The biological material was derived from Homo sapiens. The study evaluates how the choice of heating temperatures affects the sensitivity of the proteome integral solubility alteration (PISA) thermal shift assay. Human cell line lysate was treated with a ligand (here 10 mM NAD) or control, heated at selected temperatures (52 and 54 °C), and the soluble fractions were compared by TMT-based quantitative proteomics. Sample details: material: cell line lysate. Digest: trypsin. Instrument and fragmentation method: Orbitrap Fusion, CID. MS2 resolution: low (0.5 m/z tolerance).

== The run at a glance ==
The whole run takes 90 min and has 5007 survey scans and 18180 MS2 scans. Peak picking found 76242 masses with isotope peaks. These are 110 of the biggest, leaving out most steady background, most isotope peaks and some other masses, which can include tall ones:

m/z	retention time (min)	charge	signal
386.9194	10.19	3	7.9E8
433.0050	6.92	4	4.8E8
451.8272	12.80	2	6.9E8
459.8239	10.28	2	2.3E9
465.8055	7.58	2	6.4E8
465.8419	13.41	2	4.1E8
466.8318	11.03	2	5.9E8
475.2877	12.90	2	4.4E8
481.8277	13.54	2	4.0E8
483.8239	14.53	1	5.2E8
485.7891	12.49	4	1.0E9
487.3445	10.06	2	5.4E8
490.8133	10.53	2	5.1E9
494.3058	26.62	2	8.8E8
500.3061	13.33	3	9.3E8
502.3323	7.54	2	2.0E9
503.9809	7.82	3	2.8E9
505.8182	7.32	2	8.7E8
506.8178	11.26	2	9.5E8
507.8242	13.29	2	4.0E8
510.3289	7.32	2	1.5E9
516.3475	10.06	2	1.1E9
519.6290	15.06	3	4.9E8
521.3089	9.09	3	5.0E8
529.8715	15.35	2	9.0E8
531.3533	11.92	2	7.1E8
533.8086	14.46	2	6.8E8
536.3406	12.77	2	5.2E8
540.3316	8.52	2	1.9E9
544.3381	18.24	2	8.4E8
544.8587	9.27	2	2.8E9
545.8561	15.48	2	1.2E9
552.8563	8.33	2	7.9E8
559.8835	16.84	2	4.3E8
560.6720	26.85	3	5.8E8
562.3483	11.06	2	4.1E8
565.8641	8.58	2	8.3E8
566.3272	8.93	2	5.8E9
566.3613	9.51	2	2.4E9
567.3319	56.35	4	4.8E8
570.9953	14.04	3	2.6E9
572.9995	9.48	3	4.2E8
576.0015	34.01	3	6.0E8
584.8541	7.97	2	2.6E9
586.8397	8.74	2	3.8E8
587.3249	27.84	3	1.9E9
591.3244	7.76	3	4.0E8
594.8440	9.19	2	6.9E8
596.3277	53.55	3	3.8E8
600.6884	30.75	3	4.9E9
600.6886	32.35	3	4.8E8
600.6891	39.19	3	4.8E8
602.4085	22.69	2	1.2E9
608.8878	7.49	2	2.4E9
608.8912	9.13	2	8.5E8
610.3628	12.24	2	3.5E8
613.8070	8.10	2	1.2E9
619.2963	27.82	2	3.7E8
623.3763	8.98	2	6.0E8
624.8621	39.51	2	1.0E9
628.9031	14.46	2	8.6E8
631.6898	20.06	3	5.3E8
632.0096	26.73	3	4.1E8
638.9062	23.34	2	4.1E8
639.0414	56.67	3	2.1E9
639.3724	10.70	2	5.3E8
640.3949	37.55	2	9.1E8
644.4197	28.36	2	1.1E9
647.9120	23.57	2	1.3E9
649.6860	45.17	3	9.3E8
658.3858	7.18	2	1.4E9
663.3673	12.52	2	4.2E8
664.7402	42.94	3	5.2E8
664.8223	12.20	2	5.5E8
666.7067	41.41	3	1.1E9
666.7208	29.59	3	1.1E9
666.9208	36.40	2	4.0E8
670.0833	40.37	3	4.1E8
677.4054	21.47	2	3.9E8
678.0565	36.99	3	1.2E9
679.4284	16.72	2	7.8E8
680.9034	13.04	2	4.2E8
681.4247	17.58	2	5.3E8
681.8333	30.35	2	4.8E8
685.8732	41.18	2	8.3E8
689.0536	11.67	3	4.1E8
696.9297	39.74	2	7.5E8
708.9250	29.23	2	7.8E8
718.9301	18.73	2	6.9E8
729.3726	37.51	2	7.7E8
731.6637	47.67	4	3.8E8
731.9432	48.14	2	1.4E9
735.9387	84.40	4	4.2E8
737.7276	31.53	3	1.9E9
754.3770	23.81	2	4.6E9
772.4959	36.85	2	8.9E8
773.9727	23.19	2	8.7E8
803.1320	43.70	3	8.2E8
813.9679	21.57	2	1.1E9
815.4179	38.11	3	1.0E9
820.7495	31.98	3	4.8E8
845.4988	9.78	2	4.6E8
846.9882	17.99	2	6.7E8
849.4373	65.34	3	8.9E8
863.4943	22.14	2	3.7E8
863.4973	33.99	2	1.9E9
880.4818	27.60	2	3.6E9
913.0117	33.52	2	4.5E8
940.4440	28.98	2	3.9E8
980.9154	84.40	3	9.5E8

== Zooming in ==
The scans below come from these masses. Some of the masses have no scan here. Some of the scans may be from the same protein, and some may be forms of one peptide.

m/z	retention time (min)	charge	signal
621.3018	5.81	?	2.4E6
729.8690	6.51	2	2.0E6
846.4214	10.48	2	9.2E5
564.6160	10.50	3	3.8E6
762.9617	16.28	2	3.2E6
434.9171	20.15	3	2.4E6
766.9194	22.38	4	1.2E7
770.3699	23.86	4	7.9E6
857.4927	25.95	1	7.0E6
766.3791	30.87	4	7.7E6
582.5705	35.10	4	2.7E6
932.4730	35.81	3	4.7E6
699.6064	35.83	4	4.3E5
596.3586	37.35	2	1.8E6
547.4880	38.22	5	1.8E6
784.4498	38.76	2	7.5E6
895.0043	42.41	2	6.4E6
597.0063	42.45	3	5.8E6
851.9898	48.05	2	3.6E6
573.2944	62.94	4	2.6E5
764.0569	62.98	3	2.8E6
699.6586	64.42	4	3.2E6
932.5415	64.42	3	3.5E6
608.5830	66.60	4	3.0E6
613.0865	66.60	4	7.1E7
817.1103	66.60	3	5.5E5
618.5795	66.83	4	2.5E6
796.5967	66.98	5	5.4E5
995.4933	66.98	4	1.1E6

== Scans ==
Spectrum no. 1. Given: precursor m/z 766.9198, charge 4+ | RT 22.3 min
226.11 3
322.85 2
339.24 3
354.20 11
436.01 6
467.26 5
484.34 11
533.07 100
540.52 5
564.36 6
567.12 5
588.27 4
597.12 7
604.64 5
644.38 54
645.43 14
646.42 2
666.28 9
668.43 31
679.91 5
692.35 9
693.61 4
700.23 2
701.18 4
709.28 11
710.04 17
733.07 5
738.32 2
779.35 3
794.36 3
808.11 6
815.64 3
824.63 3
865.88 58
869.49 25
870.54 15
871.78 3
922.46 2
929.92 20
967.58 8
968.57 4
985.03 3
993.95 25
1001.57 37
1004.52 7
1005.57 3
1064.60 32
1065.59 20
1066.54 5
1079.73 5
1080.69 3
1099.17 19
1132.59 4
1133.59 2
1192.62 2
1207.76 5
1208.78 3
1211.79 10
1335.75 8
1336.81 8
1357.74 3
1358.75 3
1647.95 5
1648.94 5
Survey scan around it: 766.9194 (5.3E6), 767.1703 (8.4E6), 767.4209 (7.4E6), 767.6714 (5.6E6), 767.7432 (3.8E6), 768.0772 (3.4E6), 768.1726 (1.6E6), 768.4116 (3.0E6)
Explained peaks:
b3++: 322.85
y10++: 533.07
b7++: 540.52
b3+: 644.38
b3+ isotope: 645.43
b9++: 668.43
y13++: 709.28
b12-H2O++: 815.64
b12++: 824.63
y16++: 865.88
b5+: 869.49
y17++: 929.92
y9+: 967.58
y9+ isotope: 968.57
y18++: 993.95
y10+: 1064.60
y10+ isotope: 1065.59
b7+: 1079.73
b7+ isotope: 1080.69
y11+: 1192.62
b8+: 1207.76
b8+ isotope: 1208.78
b9+: 1335.75
b9+ isotope: 1336.81
b12+: 1647.95
b12+ isotope: 1648.94
Leading candidate: (+42.01)-MLK(+229.16)PQPLQQPSQPQQPPPTQQAVAR
Posterior probability: 0.90
Protein: Ataxin-2-like protein (ATXN2L, Q8WWM7)

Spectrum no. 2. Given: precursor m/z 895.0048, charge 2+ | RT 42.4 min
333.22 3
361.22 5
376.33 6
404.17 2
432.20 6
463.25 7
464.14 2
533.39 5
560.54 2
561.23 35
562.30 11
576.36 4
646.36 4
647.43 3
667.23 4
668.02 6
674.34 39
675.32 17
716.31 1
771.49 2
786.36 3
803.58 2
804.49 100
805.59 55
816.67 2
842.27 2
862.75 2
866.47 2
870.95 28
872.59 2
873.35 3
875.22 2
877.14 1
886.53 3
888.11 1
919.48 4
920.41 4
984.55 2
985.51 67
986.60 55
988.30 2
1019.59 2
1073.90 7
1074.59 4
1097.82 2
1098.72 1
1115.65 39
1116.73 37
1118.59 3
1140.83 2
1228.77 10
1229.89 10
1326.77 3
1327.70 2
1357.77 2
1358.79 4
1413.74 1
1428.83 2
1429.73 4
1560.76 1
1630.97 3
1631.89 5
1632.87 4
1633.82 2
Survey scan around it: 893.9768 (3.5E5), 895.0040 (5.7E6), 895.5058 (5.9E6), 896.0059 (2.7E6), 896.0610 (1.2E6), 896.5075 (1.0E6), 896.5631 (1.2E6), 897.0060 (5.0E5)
Explained peaks:
a1+: 333.22
b1+: 361.22
y1+: 376.33
b2+: 432.20
y2+: 463.25
y2+ isotope: 464.14
a3+: 533.39
b3+: 561.23
b3+ isotope: 562.30
y3+: 576.36
a4+: 646.36
b4+: 674.34
b4+ isotope: 675.32
y5+: 804.49
y5+ isotope: 805.59
y6+: 919.48
b7+: 985.51
y8+: 1115.65
y9+: 1228.77
b10+: 1326.77
b10+ isotope: 1327.70
y10+: 1357.77
b11+: 1413.74
y11+: 1428.83
Leading candidate: (+229.16)-MAELPVDPMLSK(+229.16)
Posterior probability: 0.99
Protein: Pre-mRNA-splicing factor ATP-dependent RNA helicase DHX16 (DHX16, O60231)

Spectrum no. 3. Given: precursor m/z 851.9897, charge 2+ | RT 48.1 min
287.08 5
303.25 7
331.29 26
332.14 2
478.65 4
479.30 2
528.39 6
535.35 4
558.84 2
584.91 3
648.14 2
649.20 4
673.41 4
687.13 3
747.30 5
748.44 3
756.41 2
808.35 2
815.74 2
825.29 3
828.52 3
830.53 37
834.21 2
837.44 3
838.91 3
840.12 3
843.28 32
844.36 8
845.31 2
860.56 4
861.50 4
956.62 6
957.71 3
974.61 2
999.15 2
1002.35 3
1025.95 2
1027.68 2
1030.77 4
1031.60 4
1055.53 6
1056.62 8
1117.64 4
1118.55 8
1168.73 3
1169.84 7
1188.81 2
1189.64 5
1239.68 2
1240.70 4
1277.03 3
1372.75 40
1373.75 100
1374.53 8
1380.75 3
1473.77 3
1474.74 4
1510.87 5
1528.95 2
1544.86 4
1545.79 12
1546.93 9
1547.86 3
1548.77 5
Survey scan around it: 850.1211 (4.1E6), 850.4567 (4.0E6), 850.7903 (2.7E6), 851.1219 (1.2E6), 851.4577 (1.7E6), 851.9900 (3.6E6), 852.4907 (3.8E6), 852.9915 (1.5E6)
Explained peaks:
a1+: 303.25
b1+: 331.29
y5+: 535.35
y6+: 648.14
b5+: 673.41
y7+: 747.30
y7+ isotope: 748.44
b7-H2O+: 825.29
y8+: 860.56
a9+: 1027.68
b9+: 1055.53
y11+: 1117.64
b10+: 1168.73
y12+: 1188.81
b11+: 1239.68
y14+: 1372.75
b14-H2O+: 1510.87
b14+: 1528.95
Leading candidate: (+229.16)-TPSASGLLVLASAMR
Posterior probability: 0.99
Protein: Dynein axonemal assembly factor 5 (DNAAF5, Q86Y56)

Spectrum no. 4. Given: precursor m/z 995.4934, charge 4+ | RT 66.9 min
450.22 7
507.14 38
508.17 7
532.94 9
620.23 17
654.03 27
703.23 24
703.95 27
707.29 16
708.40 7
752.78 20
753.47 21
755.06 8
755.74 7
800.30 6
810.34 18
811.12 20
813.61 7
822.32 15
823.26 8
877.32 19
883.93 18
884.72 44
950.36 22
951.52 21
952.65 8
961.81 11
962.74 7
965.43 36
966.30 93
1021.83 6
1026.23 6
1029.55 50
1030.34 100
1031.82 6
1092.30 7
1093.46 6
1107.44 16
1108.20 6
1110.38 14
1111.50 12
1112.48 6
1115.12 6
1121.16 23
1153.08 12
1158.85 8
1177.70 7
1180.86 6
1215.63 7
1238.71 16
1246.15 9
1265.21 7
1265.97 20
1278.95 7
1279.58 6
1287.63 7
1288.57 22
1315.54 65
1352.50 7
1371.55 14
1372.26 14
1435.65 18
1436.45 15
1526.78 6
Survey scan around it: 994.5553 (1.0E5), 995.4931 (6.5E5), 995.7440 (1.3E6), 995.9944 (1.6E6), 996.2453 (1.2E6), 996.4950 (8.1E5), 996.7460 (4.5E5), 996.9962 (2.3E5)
Explained peaks:
y3+: 450.22
y4+: 507.14
y4+ isotope: 508.17
b7++: 532.94
y5+: 620.23
b9++: 654.03
b10++: 703.23
y6+: 707.29
y6+ isotope: 708.40
b12++: 810.34
y7+: 822.32
y7+ isotope: 823.26
b13++: 883.93
y9+: 950.36
y17++: 961.81
b14++: 965.43
b15++: 1029.55
y10-H2O+: 1092.30
y19++: 1107.44
y10+: 1110.38
y10+ isotope: 1111.50
b19++: 1265.21
y22++: 1287.63
b21++: 1371.55
b22++: 1435.65
Leading candidate: (+229.16)-HLFQPVINQVVDFYQPTC(+57.02)IVLQC(+57.02)GADSLGC(+57.02)DR
Posterior probability: 0.99
Protein: Histone deacetylase 3 (HDAC3, O15379)

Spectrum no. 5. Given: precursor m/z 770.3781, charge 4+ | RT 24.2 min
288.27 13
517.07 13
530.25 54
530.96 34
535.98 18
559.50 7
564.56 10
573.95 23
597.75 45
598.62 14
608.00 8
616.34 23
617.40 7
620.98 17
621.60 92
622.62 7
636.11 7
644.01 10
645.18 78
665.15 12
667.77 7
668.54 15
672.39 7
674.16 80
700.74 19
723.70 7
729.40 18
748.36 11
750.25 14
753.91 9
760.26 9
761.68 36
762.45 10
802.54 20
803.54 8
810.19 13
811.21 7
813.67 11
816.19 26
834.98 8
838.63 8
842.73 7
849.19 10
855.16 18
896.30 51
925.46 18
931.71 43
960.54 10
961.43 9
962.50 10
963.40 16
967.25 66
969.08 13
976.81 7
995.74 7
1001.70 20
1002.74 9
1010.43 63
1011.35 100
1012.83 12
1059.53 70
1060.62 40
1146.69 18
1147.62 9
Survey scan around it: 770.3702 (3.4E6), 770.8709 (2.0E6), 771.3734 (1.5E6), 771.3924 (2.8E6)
Explained peaks:
y2+: 288.27
y4+: 517.07
y9++: 530.25
y10++: 573.95
b7++: 608.00
y5+: 616.34
y5+ isotope: 617.40
y12++: 645.18
y7+: 802.54
y7+ isotope: 803.54
b12++: 838.63
b13++: 896.30
b14++: 931.71
y8+: 962.50
b15++: 967.25
b16-H2O++: 1001.70
b16++: 1010.43
y19++: 1012.83
y9+: 1059.53
y9+ isotope: 1060.62
y10+: 1146.69
y10+ isotope: 1147.62
Leading candidate: (+229.16)-MK(+229.16)PPAAC(+57.02)AGDM(+15.99)ADAASPC(+57.02)SVVNDLR
Posterior probability: 0.80
Could also be: (+229.16)-M(+15.99)K(+229.16)PPAAC(+57.02)AGDMADAASPC(+57.02)SVVNDLR [0.20]
Protein: Thimet oligopeptidase (THOP1, P52888)

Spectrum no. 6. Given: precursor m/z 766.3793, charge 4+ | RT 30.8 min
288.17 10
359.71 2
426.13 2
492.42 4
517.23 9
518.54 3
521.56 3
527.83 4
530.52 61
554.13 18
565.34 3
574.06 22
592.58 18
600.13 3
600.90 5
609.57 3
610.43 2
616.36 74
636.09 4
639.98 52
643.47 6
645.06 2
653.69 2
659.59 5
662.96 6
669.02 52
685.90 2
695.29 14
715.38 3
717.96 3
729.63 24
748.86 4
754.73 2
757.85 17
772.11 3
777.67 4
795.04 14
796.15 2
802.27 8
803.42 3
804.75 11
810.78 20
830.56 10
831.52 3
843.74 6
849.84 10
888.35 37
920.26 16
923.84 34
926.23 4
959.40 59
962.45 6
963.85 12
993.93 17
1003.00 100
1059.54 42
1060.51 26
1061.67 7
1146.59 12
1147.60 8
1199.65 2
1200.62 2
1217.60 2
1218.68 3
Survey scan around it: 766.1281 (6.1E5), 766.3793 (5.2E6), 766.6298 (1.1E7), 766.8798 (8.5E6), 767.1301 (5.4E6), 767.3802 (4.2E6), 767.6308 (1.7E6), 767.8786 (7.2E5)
Explained peaks:
y2+: 288.17
b2++: 359.71
b5++: 492.42
y4+: 517.23
b6++: 527.83
y9++: 530.52
y10++: 574.06
y5+: 616.36
b8++: 643.47
y12++: 645.06
y6+: 715.38
b11++ or y15-NH3++: 795.04
b12++: 830.56
b13++: 888.35
b14++: 923.84
b15++: 959.40
y8+: 962.45
b16-H2O++ or b16-NH3++: 993.93
y9+: 1059.54
y9+ isotope: 1060.51
y10+: 1146.59
y10+ isotope: 1147.60
y11-H2O+: 1199.65
y11+: 1217.60
Leading candidate: (+229.16)-MK(+229.16)PPAAC(+57.02)AGDMADAASPC(+57.02)SVVNDLR
Posterior probability: 0.99
Protein: Thimet oligopeptidase (THOP1, P52888)

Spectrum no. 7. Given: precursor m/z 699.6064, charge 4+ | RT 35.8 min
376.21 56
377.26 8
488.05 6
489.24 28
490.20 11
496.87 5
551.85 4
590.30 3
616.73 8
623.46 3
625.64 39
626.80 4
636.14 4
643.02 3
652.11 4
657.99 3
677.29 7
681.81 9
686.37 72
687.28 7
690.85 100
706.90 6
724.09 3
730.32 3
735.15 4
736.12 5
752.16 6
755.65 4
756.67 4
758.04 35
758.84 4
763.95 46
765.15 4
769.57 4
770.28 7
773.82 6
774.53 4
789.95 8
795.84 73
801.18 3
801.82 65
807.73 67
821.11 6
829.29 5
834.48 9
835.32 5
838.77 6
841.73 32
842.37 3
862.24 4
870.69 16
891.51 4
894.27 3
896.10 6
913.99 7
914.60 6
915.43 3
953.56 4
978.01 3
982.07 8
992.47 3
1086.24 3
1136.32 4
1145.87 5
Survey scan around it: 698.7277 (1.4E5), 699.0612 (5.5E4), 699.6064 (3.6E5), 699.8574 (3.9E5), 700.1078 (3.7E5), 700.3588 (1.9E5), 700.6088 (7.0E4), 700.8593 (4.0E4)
Explained peaks:
y1+: 376.21
y1+ isotope: 377.26
y2+: 489.24
y2+ isotope: 490.20
y3+: 590.30
y4+: 677.29
y11++: 773.82
b5+: 834.48
b5+ isotope: 835.32
b13++: 870.69
b6+: 891.51
b7+: 992.47
Leading candidate: (+229.16)-VYDQVGTQEFEDVSYESTLK(+229.16)
Posterior probability: 0.90
Protein: Thimet oligopeptidase (THOP1, P52888)

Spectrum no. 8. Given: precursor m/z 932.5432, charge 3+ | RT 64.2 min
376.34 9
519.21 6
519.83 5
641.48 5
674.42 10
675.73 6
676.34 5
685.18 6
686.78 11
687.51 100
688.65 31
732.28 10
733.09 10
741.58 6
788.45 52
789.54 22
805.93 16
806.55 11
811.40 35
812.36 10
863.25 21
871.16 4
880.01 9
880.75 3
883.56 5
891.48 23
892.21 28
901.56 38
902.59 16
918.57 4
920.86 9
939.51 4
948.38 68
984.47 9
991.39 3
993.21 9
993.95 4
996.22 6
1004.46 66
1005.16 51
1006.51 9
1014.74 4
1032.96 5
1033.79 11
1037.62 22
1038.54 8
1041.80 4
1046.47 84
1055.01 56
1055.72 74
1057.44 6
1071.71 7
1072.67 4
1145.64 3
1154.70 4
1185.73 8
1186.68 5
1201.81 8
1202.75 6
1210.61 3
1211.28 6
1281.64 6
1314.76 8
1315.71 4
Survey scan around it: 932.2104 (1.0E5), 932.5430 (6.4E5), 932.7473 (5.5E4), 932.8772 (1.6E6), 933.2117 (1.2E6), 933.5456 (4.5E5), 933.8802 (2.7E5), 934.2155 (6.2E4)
Explained peaks:
y1+: 376.34
b9++: 641.48
b4+: 674.42
y4+: 687.51
y4+ isotope: 688.65
b11++: 741.58
y5+: 788.45
y5+ isotope: 789.54
b12++: 805.93
b5+: 811.40
b5+ isotope: 812.36
b13++: 863.25
y14++: 880.01
y6-H2O+: 883.56
b14++: 891.48
y6+: 901.56
y6+ isotope: 902.59
b15++: 948.38
y16++: 993.21
b16++: 1004.46
y7+: 1014.74
b7+: 1037.62
b7+ isotope: 1038.54
b17++: 1055.01
y8+: 1071.71
y8+ isotope: 1072.67
y9+: 1185.73
y9+ isotope: 1186.68
b20-H2O++: 1201.81
b20++: 1210.61
b9+: 1281.64
y10+: 1314.76
y10+ isotope: 1315.71
Leading candidate: (+229.16)-AIFLHPEPFSIENGLLTPTLK(+229.16)
Posterior probability: 0.99
Protein: Long-chain-fatty-acid--CoA ligase 5 (ACSL5, Q9ULC5)

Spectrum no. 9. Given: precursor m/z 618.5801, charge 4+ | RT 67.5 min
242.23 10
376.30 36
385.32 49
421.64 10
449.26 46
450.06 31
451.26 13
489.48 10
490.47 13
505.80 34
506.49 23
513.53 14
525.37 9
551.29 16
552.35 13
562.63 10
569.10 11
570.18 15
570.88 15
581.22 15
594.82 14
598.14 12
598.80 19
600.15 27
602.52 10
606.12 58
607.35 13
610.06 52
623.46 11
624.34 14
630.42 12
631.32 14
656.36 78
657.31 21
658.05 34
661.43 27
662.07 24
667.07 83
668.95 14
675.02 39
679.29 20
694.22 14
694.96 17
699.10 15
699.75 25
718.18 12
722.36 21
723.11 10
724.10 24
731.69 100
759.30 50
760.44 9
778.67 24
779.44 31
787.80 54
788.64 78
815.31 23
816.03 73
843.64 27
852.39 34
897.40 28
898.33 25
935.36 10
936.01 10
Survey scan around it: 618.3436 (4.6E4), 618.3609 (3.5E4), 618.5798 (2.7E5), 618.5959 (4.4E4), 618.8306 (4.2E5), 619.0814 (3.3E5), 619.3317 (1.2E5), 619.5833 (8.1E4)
Explained peaks:
y4+: 551.29
b4+: 656.36
b4+ isotope: 657.31
y10++: 667.07
y5+: 679.29
b10++: 694.22
y11++: 731.69
b11++: 759.30
y12++: 787.80
b12++: 815.31
y13++: 852.39
b6+: 897.40
Leading candidate: (+229.16)-ALLELQLEPEELYQTFQR + a sodium ion in place of a proton (+21.982 Da) (site open)
Posterior probability: 0.90
Protein: Elongation factor 2 (EEF2, P13639)

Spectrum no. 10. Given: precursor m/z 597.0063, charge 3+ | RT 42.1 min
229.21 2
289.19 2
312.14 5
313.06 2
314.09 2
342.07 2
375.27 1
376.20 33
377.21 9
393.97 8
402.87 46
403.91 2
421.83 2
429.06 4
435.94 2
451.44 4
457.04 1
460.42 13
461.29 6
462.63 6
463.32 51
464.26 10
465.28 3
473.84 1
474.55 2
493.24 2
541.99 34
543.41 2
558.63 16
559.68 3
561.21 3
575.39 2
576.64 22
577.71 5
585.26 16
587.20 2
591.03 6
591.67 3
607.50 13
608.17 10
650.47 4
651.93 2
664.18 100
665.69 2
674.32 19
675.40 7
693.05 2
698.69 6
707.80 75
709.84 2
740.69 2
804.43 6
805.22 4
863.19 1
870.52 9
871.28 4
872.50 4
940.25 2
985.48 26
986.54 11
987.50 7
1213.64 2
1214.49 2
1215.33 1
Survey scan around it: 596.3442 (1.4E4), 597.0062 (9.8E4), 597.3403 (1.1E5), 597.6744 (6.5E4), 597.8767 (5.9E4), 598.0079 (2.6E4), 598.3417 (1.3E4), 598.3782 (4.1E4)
Same neutral mass as scan 2, at another charge and at about the same time. The peaks in common include scan 2's b3+, b4+, b7+, y1+, y2+ and y5+.
Explained peaks:
y1+: 376.20
y1+ isotope: 377.21
y5++: 402.87
y6++: 460.42
y2+: 463.32
y2+ isotope: 464.26
b8++: 541.99
y8++: 558.63
b3+: 561.21
precursor-H2O+++: 591.03
b9++: 607.50
b10++: 664.18
b4+: 674.32
b4+ isotope: 675.40
b11++: 707.80
y5+: 804.43
b6+: 870.52
b7+: 985.48
b7+ isotope: 986.54
b9+: 1213.64
b9+ isotope: 1214.49
Leading candidate: (+229.16)-MAELPVDPMLSK(+229.16)
Posterior probability: 0.99
Protein: Pre-mRNA-splicing factor ATP-dependent RNA helicase DHX16 (DHX16, O60231)

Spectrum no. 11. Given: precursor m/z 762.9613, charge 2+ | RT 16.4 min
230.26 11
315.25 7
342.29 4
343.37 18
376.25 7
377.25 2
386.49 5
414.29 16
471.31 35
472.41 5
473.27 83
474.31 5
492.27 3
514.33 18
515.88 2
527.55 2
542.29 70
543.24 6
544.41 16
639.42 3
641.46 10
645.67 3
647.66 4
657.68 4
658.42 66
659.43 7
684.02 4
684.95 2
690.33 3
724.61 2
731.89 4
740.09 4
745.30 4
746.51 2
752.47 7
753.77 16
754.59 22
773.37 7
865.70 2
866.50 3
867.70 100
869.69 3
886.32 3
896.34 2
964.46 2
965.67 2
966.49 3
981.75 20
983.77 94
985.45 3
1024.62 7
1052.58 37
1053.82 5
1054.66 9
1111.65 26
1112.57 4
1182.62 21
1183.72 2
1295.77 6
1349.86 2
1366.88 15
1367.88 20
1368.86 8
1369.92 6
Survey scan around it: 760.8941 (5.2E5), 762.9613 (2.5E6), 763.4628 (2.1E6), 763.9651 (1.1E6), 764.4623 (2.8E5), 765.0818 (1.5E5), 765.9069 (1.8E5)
Explained peaks:
a1+: 315.25
b1+: 343.37
y1+: 376.25
y1+ isotope: 377.25
a2+: 386.49
b2+: 414.29
b3+: 471.31
b3+ isotope: 472.41
y2+: 473.27
y2+ isotope: 474.31
y7++: 492.27
a4+: 514.33
b4+: 542.29
b4+ isotope: 543.24
y3+: 544.41
b5+: 639.42
y4-NH3+: 641.46
y4+: 658.42
y4+ isotope: 659.43
b6+: 752.47
precursor-H2O++: 753.77
y5+: 773.37
b7+: 867.70
b8-NH3+: 964.46
y7-NH3+: 966.49
b8+: 981.75
y7+: 983.77
a9+: 1024.62
b9+: 1052.58
y8+: 1054.66
y9+: 1111.65
y9+ isotope: 1112.57
y10+: 1182.62
y10+ isotope: 1183.72
Leading candidate: (+229.16)-LAGAPLDNAPK(+229.16)
Posterior probability: 0.99
Protein: Large ribosomal subunit protein bL12m (MRPL12, P52815)

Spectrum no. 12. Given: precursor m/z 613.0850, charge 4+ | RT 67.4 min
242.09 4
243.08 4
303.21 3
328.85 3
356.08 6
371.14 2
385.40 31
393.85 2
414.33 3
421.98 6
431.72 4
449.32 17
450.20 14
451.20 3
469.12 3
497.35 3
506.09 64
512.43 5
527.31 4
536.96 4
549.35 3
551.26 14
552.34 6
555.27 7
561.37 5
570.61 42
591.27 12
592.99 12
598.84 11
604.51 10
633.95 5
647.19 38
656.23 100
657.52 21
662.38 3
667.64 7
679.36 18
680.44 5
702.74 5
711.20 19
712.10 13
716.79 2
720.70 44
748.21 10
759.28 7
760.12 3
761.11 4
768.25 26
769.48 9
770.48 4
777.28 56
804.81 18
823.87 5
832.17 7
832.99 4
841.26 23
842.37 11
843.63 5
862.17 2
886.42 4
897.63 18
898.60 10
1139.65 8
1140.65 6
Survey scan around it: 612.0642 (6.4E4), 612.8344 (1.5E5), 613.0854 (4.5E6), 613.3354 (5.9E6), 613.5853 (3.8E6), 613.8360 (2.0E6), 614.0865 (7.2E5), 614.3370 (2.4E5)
Relative to scan 9, the neutral mass is about 21.98 Da lighter. The peaks in common include scan 9's y4+ and y5+. Moved by the same mass, divided by the ion's charge: scan 9's b11++ to 748.21, b12++ to 804.81, y10++ to 656.23, y11++ to 720.70, y12++ to 777.28.
Explained peaks:
y2+: 303.21
b5++: 385.40
b2+: 414.33
b6++: 449.32
y3+: 450.20
y3+ isotope: 451.20
b3+: 527.31
y4+: 551.26
y4+ isotope: 552.34
b8++: 570.61
y10++: 656.23
y5-NH3+: 662.38
y5+: 679.36
y5+ isotope: 680.44
y11++: 720.70
b11++: 748.21
y12++: 777.28
b12++: 804.81
y13++: 841.26
y6+: 842.37
b6+ or y14++: 897.63
b8+: 1139.65
b8+ isotope: 1140.65
Leading candidate: (+229.16)-ALLELQLEPEELYQTFQR
Posterior probability: 0.99
Protein: Elongation factor 2 (EEF2, P13639)

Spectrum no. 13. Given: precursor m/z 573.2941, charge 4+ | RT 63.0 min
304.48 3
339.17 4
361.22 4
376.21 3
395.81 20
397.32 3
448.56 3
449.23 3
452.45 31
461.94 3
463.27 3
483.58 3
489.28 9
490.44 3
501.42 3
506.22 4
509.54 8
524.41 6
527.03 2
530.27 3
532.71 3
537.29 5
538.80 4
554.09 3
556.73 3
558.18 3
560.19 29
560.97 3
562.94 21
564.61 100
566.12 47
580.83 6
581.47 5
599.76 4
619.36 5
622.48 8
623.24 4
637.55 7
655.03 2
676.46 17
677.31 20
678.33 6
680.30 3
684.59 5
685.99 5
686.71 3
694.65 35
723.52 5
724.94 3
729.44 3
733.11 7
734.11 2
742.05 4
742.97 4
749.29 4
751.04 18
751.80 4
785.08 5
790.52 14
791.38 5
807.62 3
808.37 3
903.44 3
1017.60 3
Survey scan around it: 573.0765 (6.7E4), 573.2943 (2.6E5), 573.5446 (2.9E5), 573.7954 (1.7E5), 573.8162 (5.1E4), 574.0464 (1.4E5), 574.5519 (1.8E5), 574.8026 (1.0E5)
Explained peaks:
b6++: 395.81
b7++: 452.45
b4+: 530.27
b9++: 566.12
b5+: 677.31
b5+ isotope: 678.33
y13++: 694.65
y14++: 751.04
b6+: 790.52
b6+ isotope: 791.38
b7+: 903.44
b8+: 1017.60
Leading candidate: (+229.16)-DGAGFLINLIDSPGHVDFSS
Posterior probability: 0.90
Protein: Elongation factor 2 (EEF2, P13639)

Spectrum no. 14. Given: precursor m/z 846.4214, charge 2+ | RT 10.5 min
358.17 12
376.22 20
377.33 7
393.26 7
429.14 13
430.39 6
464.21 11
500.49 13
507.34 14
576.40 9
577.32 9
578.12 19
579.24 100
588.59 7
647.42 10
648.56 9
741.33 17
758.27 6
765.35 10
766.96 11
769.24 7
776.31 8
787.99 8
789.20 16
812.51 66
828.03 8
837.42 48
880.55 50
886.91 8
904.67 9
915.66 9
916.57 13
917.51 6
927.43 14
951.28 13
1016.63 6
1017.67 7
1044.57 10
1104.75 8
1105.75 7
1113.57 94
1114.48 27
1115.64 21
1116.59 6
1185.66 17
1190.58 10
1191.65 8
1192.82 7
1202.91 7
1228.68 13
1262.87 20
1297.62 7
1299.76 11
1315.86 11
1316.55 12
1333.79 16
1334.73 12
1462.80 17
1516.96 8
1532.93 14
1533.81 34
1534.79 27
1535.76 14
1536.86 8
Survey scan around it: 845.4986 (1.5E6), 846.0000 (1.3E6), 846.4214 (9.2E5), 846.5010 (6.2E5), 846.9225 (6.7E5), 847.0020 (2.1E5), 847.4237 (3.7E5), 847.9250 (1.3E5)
Explained peaks:
y1-H2O+: 358.17
y1+: 376.22
y1+ isotope: 377.33
b1+: 393.26
b2+: 464.21
y2+: 507.34
y3+: 578.12
b3+: 579.24
y4+: 741.33
b5+: 765.35
y5+: 812.51
precursor-H2O++: 837.42
b6+: 880.55
y6+: 927.43
b7+: 951.28
y8+: 1113.57
b9+: 1185.66
y9+: 1228.68
y10+: 1299.76
b10+: 1316.55
Leading candidate: (+229.16)-YADGEDAYAMK(+229.16)
Posterior probability: 0.99
Protein: N-alpha-acetyltransferase 10 (NAA10, P41227) (or a close relative)

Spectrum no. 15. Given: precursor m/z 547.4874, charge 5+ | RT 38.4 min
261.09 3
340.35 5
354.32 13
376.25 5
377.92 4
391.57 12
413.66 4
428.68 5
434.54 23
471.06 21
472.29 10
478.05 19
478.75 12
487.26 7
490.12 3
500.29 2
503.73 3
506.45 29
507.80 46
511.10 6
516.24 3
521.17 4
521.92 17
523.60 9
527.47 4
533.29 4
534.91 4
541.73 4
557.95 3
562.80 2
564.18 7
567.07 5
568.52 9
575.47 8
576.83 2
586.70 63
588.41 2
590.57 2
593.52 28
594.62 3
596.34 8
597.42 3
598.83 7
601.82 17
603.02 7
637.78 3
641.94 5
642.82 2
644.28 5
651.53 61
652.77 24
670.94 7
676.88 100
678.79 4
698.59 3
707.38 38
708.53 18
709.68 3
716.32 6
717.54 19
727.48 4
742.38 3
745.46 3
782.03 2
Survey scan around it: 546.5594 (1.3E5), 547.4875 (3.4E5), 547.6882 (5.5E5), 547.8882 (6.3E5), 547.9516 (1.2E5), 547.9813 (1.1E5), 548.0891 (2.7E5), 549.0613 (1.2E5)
Explained peaks:
b5++: 354.32
y1+: 376.25
y7++: 471.06
y11+++: 478.05
b3+: 487.26
y8++: 506.45
y9++: 586.70
b5+: 707.38
b5+ isotope: 708.53
b12++: 717.54
Leading candidate: (+229.16)-TGVGYPQLSAVMEC(+57.02)ADAAHGLK(+229.16)
Posterior probability: 0.99
Protein: GMP reductase 2 (GMPR2, Q9P2T1)

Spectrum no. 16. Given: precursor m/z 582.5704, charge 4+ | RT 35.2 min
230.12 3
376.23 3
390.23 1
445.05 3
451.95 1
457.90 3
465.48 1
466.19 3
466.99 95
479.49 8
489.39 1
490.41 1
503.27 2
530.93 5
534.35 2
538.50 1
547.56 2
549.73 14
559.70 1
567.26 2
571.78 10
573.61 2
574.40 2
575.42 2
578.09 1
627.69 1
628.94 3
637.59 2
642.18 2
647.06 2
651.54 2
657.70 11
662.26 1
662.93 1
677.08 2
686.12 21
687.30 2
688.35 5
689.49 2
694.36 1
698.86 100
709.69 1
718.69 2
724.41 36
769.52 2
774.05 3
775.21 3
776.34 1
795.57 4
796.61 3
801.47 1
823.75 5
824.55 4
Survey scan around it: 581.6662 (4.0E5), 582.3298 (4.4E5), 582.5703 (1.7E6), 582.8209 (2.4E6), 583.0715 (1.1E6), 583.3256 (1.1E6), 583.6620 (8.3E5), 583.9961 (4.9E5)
Explained peaks:
y1+: 376.23
b6++: 479.49
y3+: 534.35
y9-H2O++: 571.78
b3+: 574.40
y11++: 686.12
b4+: 688.35
b4+ isotope: 689.49
Leading candidate: (+229.16)-C(+57.02)LANLRPLLDSGTMGTK(+229.16), carrying a sodium ion in place of a proton (+21.982 Da) at an undetermined site
Posterior probability: 0.40
Could also be: something unlisted [0.60]
Protein: Ubiquitin-like modifier-activating enzyme 6 (UBA6, A0AVT1), if the peptide is right

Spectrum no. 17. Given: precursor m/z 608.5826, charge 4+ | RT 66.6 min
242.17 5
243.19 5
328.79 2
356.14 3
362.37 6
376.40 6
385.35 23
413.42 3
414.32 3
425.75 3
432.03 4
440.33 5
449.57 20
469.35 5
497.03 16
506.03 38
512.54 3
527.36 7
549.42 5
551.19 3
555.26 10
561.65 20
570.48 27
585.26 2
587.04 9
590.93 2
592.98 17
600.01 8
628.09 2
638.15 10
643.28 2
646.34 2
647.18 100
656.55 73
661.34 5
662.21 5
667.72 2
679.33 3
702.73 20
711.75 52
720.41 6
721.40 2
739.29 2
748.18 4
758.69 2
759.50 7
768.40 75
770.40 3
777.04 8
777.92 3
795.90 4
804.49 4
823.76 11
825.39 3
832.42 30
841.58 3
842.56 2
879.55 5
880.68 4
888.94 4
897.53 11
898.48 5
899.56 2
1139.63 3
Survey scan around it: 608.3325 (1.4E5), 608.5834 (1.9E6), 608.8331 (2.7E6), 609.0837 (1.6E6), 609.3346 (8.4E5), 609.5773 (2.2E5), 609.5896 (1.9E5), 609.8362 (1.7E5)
Explained peaks: none
Leading candidate: not identified

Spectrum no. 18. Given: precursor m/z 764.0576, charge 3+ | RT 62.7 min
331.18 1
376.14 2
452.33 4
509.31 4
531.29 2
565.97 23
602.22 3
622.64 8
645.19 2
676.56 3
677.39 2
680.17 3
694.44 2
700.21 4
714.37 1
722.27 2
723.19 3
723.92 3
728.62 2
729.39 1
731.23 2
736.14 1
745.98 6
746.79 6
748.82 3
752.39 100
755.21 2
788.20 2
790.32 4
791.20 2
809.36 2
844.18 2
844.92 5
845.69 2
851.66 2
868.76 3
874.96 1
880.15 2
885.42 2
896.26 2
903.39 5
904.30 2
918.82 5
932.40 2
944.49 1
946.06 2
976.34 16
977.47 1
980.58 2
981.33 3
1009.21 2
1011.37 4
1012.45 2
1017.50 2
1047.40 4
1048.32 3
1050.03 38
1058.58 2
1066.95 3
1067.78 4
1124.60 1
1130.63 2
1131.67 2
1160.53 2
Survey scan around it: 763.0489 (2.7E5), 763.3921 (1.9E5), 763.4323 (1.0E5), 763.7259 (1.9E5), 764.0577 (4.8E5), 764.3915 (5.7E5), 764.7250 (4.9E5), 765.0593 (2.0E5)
The same neutral mass as scan 13, at another charge and at about the same time. Recurring here: scan 13's b6+, b7+, b8+, b9++ and y13++.
Explained peaks:
b9++: 565.97
b10++: 622.64
y13++: 694.44
b6+: 790.32
b7+: 903.39
b7+ isotope: 904.30
b17++: 976.34
b8+: 1017.50
y10+: 1047.40
b18++: 1050.03
b9+: 1130.63
b9+ isotope: 1131.67
y11+: 1160.53
Leading candidate: (+229.16)-DGAGFLINLIDSPGHVDFSS
Posterior probability: 0.99
Protein: Elongation factor 2 (EEF2, P13639)

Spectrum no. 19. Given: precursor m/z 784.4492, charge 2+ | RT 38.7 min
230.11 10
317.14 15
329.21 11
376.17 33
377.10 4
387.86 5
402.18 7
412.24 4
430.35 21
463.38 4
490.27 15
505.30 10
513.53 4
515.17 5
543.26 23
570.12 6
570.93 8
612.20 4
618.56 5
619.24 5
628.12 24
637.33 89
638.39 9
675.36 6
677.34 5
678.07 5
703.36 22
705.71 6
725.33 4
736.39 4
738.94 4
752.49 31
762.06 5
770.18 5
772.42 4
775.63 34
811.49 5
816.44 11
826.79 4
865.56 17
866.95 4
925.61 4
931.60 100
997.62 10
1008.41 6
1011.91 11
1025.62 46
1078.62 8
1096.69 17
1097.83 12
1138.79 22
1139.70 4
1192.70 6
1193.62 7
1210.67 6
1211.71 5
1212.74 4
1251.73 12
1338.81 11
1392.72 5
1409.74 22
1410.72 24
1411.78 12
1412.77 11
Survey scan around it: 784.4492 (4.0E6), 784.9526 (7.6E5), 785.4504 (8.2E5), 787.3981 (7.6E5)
Explained peaks:
b1+: 317.14
y1+: 376.17
y1+ isotope: 377.10
a2+: 402.18
b2-H2O+: 412.24
b2+: 430.35
y2+: 490.27
y6++: 513.53
b3+: 543.26
y3-H2O+: 619.24
y3+: 637.33
y3+ isotope: 638.39
a4+: 675.36
b4+: 703.36
y4+: 752.49
precursor-H2O++: 775.63
b5+: 816.44
y5+: 865.56
b6+: 931.60
y6-NH3+: 1008.41
y6+: 1025.62
b7+: 1078.62
y7+: 1138.79
y7+ isotope: 1139.70
b8+: 1192.70
y8+: 1251.73
Leading candidate: (+229.16)-SLLC(+57.02)IDFNK(+229.16)
Posterior probability: 0.99
Protein: Thimet oligopeptidase (THOP1, P52888)

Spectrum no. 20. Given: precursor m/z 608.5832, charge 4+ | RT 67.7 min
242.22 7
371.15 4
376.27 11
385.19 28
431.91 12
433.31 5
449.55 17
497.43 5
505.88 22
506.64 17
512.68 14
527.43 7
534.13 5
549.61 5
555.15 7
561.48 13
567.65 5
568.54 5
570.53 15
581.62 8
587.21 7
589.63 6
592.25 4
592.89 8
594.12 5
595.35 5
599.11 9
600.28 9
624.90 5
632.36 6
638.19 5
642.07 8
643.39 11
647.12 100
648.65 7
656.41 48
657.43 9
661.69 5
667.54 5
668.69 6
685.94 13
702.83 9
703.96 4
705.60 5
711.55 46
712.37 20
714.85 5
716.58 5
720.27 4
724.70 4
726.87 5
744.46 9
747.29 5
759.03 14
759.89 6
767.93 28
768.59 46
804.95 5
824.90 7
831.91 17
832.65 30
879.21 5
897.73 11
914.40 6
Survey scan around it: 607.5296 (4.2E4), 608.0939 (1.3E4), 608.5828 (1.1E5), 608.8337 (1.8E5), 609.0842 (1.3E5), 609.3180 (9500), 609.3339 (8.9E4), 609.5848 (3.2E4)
Against scan 12, this peptide measures about 18.01 Da lighter. The peaks in common include that scan's b3+ and b8++. Shifted by that mass, divided by the ion's charge: scan 12's y10++ to 647.12, y11++ to 711.55, y12++ to 767.93, y13++ to 831.91.
Explained peaks:
b7++: 505.88
b3+: 527.43
b8++: 570.53
y5-H2O+: 643.39
y10++: 647.12
b4+: 656.41
b4+ isotope: 657.43
y11++: 711.55
y12-H2O++: 759.03
y12++: 767.93
y13++: 831.91
b6+: 897.73
Leading candidate: (+229.16)-ALLELQLEPEELYQT(-18.01)FQR
Posterior probability: 0.75
Could also be: (+229.16)-ALLELQLEPE(-18.01)ELYQTFQR [0.05]; something unlisted [0.20]
Protein: Elongation factor 2 (EEF2, P13639), if the peptide is right

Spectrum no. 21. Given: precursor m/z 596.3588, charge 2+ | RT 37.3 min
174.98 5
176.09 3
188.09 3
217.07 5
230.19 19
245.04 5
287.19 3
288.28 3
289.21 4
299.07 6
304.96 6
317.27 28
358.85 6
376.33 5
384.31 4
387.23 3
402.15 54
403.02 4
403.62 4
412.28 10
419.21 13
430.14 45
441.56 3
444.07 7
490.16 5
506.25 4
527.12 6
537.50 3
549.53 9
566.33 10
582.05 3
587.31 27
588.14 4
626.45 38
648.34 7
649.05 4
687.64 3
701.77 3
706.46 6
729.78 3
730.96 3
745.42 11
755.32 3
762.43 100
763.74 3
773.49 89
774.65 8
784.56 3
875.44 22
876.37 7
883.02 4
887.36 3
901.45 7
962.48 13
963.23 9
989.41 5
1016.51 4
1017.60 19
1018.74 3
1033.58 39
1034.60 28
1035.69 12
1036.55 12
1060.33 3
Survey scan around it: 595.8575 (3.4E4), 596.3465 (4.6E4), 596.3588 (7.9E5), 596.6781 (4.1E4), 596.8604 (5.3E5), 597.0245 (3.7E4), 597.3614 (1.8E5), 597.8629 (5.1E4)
Explained peaks:
y1+: 174.98
a1+: 289.21
b1+: 317.27
a2+: 402.15
b2-H2O+: 412.28
y3+: 419.21
b2+: 430.14
y4+: 566.33
precursor-H2O++: 587.31
b4+: 626.45
y5-NH3+: 648.34
y6-NH3+: 745.42
y6+: 762.43
b5+: 773.49
b5+ isotope: 774.65
y7+: 875.44
y7+ isotope: 876.37
b7+: 1017.60
b7+ isotope: 1018.74
Leading candidate: (+229.16)-SLPVFPFR
Posterior probability: 0.99
Protein: Pre-mRNA-splicing factor ATP-dependent RNA helicase DHX16 (DHX16, O60231)

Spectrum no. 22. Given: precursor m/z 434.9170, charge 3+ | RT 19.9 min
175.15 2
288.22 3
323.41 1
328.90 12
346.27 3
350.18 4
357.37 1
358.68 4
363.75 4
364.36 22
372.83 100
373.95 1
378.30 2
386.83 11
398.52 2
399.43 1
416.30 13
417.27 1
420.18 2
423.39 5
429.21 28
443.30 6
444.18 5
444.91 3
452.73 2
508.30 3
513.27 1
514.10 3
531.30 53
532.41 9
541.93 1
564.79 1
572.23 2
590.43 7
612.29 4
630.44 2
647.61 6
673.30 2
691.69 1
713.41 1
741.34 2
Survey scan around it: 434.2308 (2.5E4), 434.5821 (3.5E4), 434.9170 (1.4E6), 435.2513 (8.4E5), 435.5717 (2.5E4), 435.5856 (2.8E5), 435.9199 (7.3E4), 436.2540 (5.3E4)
Explained peaks:
y1+: 175.15
y2+: 288.22
b5++: 386.83
y3+: 416.30
y3+ isotope: 417.27
precursor-H2O+++: 429.21
b2+: 443.30
b7++: 508.30
y4+: 531.30
y4+ isotope: 532.41
b3+: 590.43
y5+: 630.44
y6+: 713.41
Leading candidate: (+229.16)-VNFT(-18.01)VDQIR
Posterior probability: 0.80
Could also be: something unlisted [0.20]
Protein: Elongation factor 2 (EEF2, P13639), if the peptide is right

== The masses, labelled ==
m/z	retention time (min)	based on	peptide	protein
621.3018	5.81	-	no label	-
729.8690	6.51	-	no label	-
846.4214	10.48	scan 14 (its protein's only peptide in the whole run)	(+229.16)-YADGEDAYAMK(+229.16)	NAA10 (or a close relative) (rests on one peptide)
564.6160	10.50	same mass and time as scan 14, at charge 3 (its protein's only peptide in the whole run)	(+229.16)-YADGEDAYAMK(+229.16)	NAA10 (or a close relative) (rests on one peptide)
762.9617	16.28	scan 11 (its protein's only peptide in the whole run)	(+229.16)-LAGAPLDNAPK(+229.16)	MRPL12 (rests on one peptide)
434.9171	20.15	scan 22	(+229.16)-VNFT(-18.01)VDQIR (uncertain)	EEF2, if the peptide is right
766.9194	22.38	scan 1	(+42.01)-MLK(+229.16)PQPLQQPSQPQQPPPTQQAVAR	ATXN2L
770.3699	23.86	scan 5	(+229.16)-MK(+229.16)PPAAC(+57.02)AGDM(+15.99)ADAASPC(+57.02)SVVNDLR (site uncertain)	THOP1
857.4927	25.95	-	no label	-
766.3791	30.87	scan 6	(+229.16)-MK(+229.16)PPAAC(+57.02)AGDMADAASPC(+57.02)SVVNDLR	THOP1
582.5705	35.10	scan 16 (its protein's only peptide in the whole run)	(+229.16)-C(+57.02)LANLRPLLDSGTMGTK(+229.16) plus a sodium ion in place of a proton (+21.982 Da), site not determined (only a guess)	UBA6, if the peptide is right (rests on one peptide)
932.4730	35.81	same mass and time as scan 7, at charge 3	(+229.16)-VYDQVGTQEFEDVSYESTLK(+229.16)	THOP1
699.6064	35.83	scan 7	(+229.16)-VYDQVGTQEFEDVSYESTLK(+229.16)	THOP1
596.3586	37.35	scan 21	(+229.16)-SLPVFPFR	DHX16
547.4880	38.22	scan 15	(+229.16)-TGVGYPQLSAVMEC(+57.02)ADAAHGLK(+229.16)	GMPR2
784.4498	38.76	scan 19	(+229.16)-SLLC(+57.02)IDFNK(+229.16)	THOP1
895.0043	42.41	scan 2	(+229.16)-MAELPVDPMLSK(+229.16)	DHX16
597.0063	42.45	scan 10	(+229.16)-MAELPVDPMLSK(+229.16)	DHX16
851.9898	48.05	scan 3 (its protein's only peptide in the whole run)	(+229.16)-TPSASGLLVLASAMR	DNAAF5 (rests on one peptide)
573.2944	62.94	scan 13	(+229.16)-DGAGFLINLIDSPGHVDFSS	EEF2
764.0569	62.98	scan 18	(+229.16)-DGAGFLINLIDSPGHVDFSS	EEF2
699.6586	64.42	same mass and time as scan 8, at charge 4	(+229.16)-AIFLHPEPFSIENGLLTPTLK(+229.16)	ACSL5
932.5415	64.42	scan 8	(+229.16)-AIFLHPEPFSIENGLLTPTLK(+229.16)	ACSL5
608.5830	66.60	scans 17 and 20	(+229.16)-ALLELQLEPEELYQT(-18.01)FQR (uncertain)	EEF2, if the peptide is right
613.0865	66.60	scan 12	(+229.16)-ALLELQLEPEELYQTFQR	EEF2
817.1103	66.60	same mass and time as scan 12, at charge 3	(+229.16)-ALLELQLEPEELYQTFQR	EEF2
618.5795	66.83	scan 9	(+229.16)-ALLELQLEPEELYQTFQR + a sodium ion in place of a proton (+21.982 Da) (site open)	EEF2
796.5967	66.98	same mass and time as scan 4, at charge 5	(+229.16)-HLFQPVINQVVDFYQPTC(+57.02)IVLQC(+57.02)GADSLGC(+57.02)DR	HDAC3
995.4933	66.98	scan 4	(+229.16)-HLFQPVINQVVDFYQPTC(+57.02)IVLQC(+57.02)GADSLGC(+57.02)DR	HDAC3

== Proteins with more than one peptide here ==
- Scans 2, 10 and 21: 2 peptides of Pre-mRNA-splicing factor ATP-dependent RNA helicase DHX16 (DHX16, O60231). These scans cover residues 398-405 and 815-826 of its 1041 residues.
- Scans 5, 6, 7 and 19: 3 peptides of Thimet oligopeptidase (THOP1, P52888). These scans cover residues 1-25, 47-66 and 172-180 of its 689 residues.
- Scans 9, 12, 13 and 18: 2 peptides of Elongation factor 2 (EEF2, P13639). These scans cover residues 94-113 and 163-180 of its 858 residues. Scans 20 and 22 may belong here too.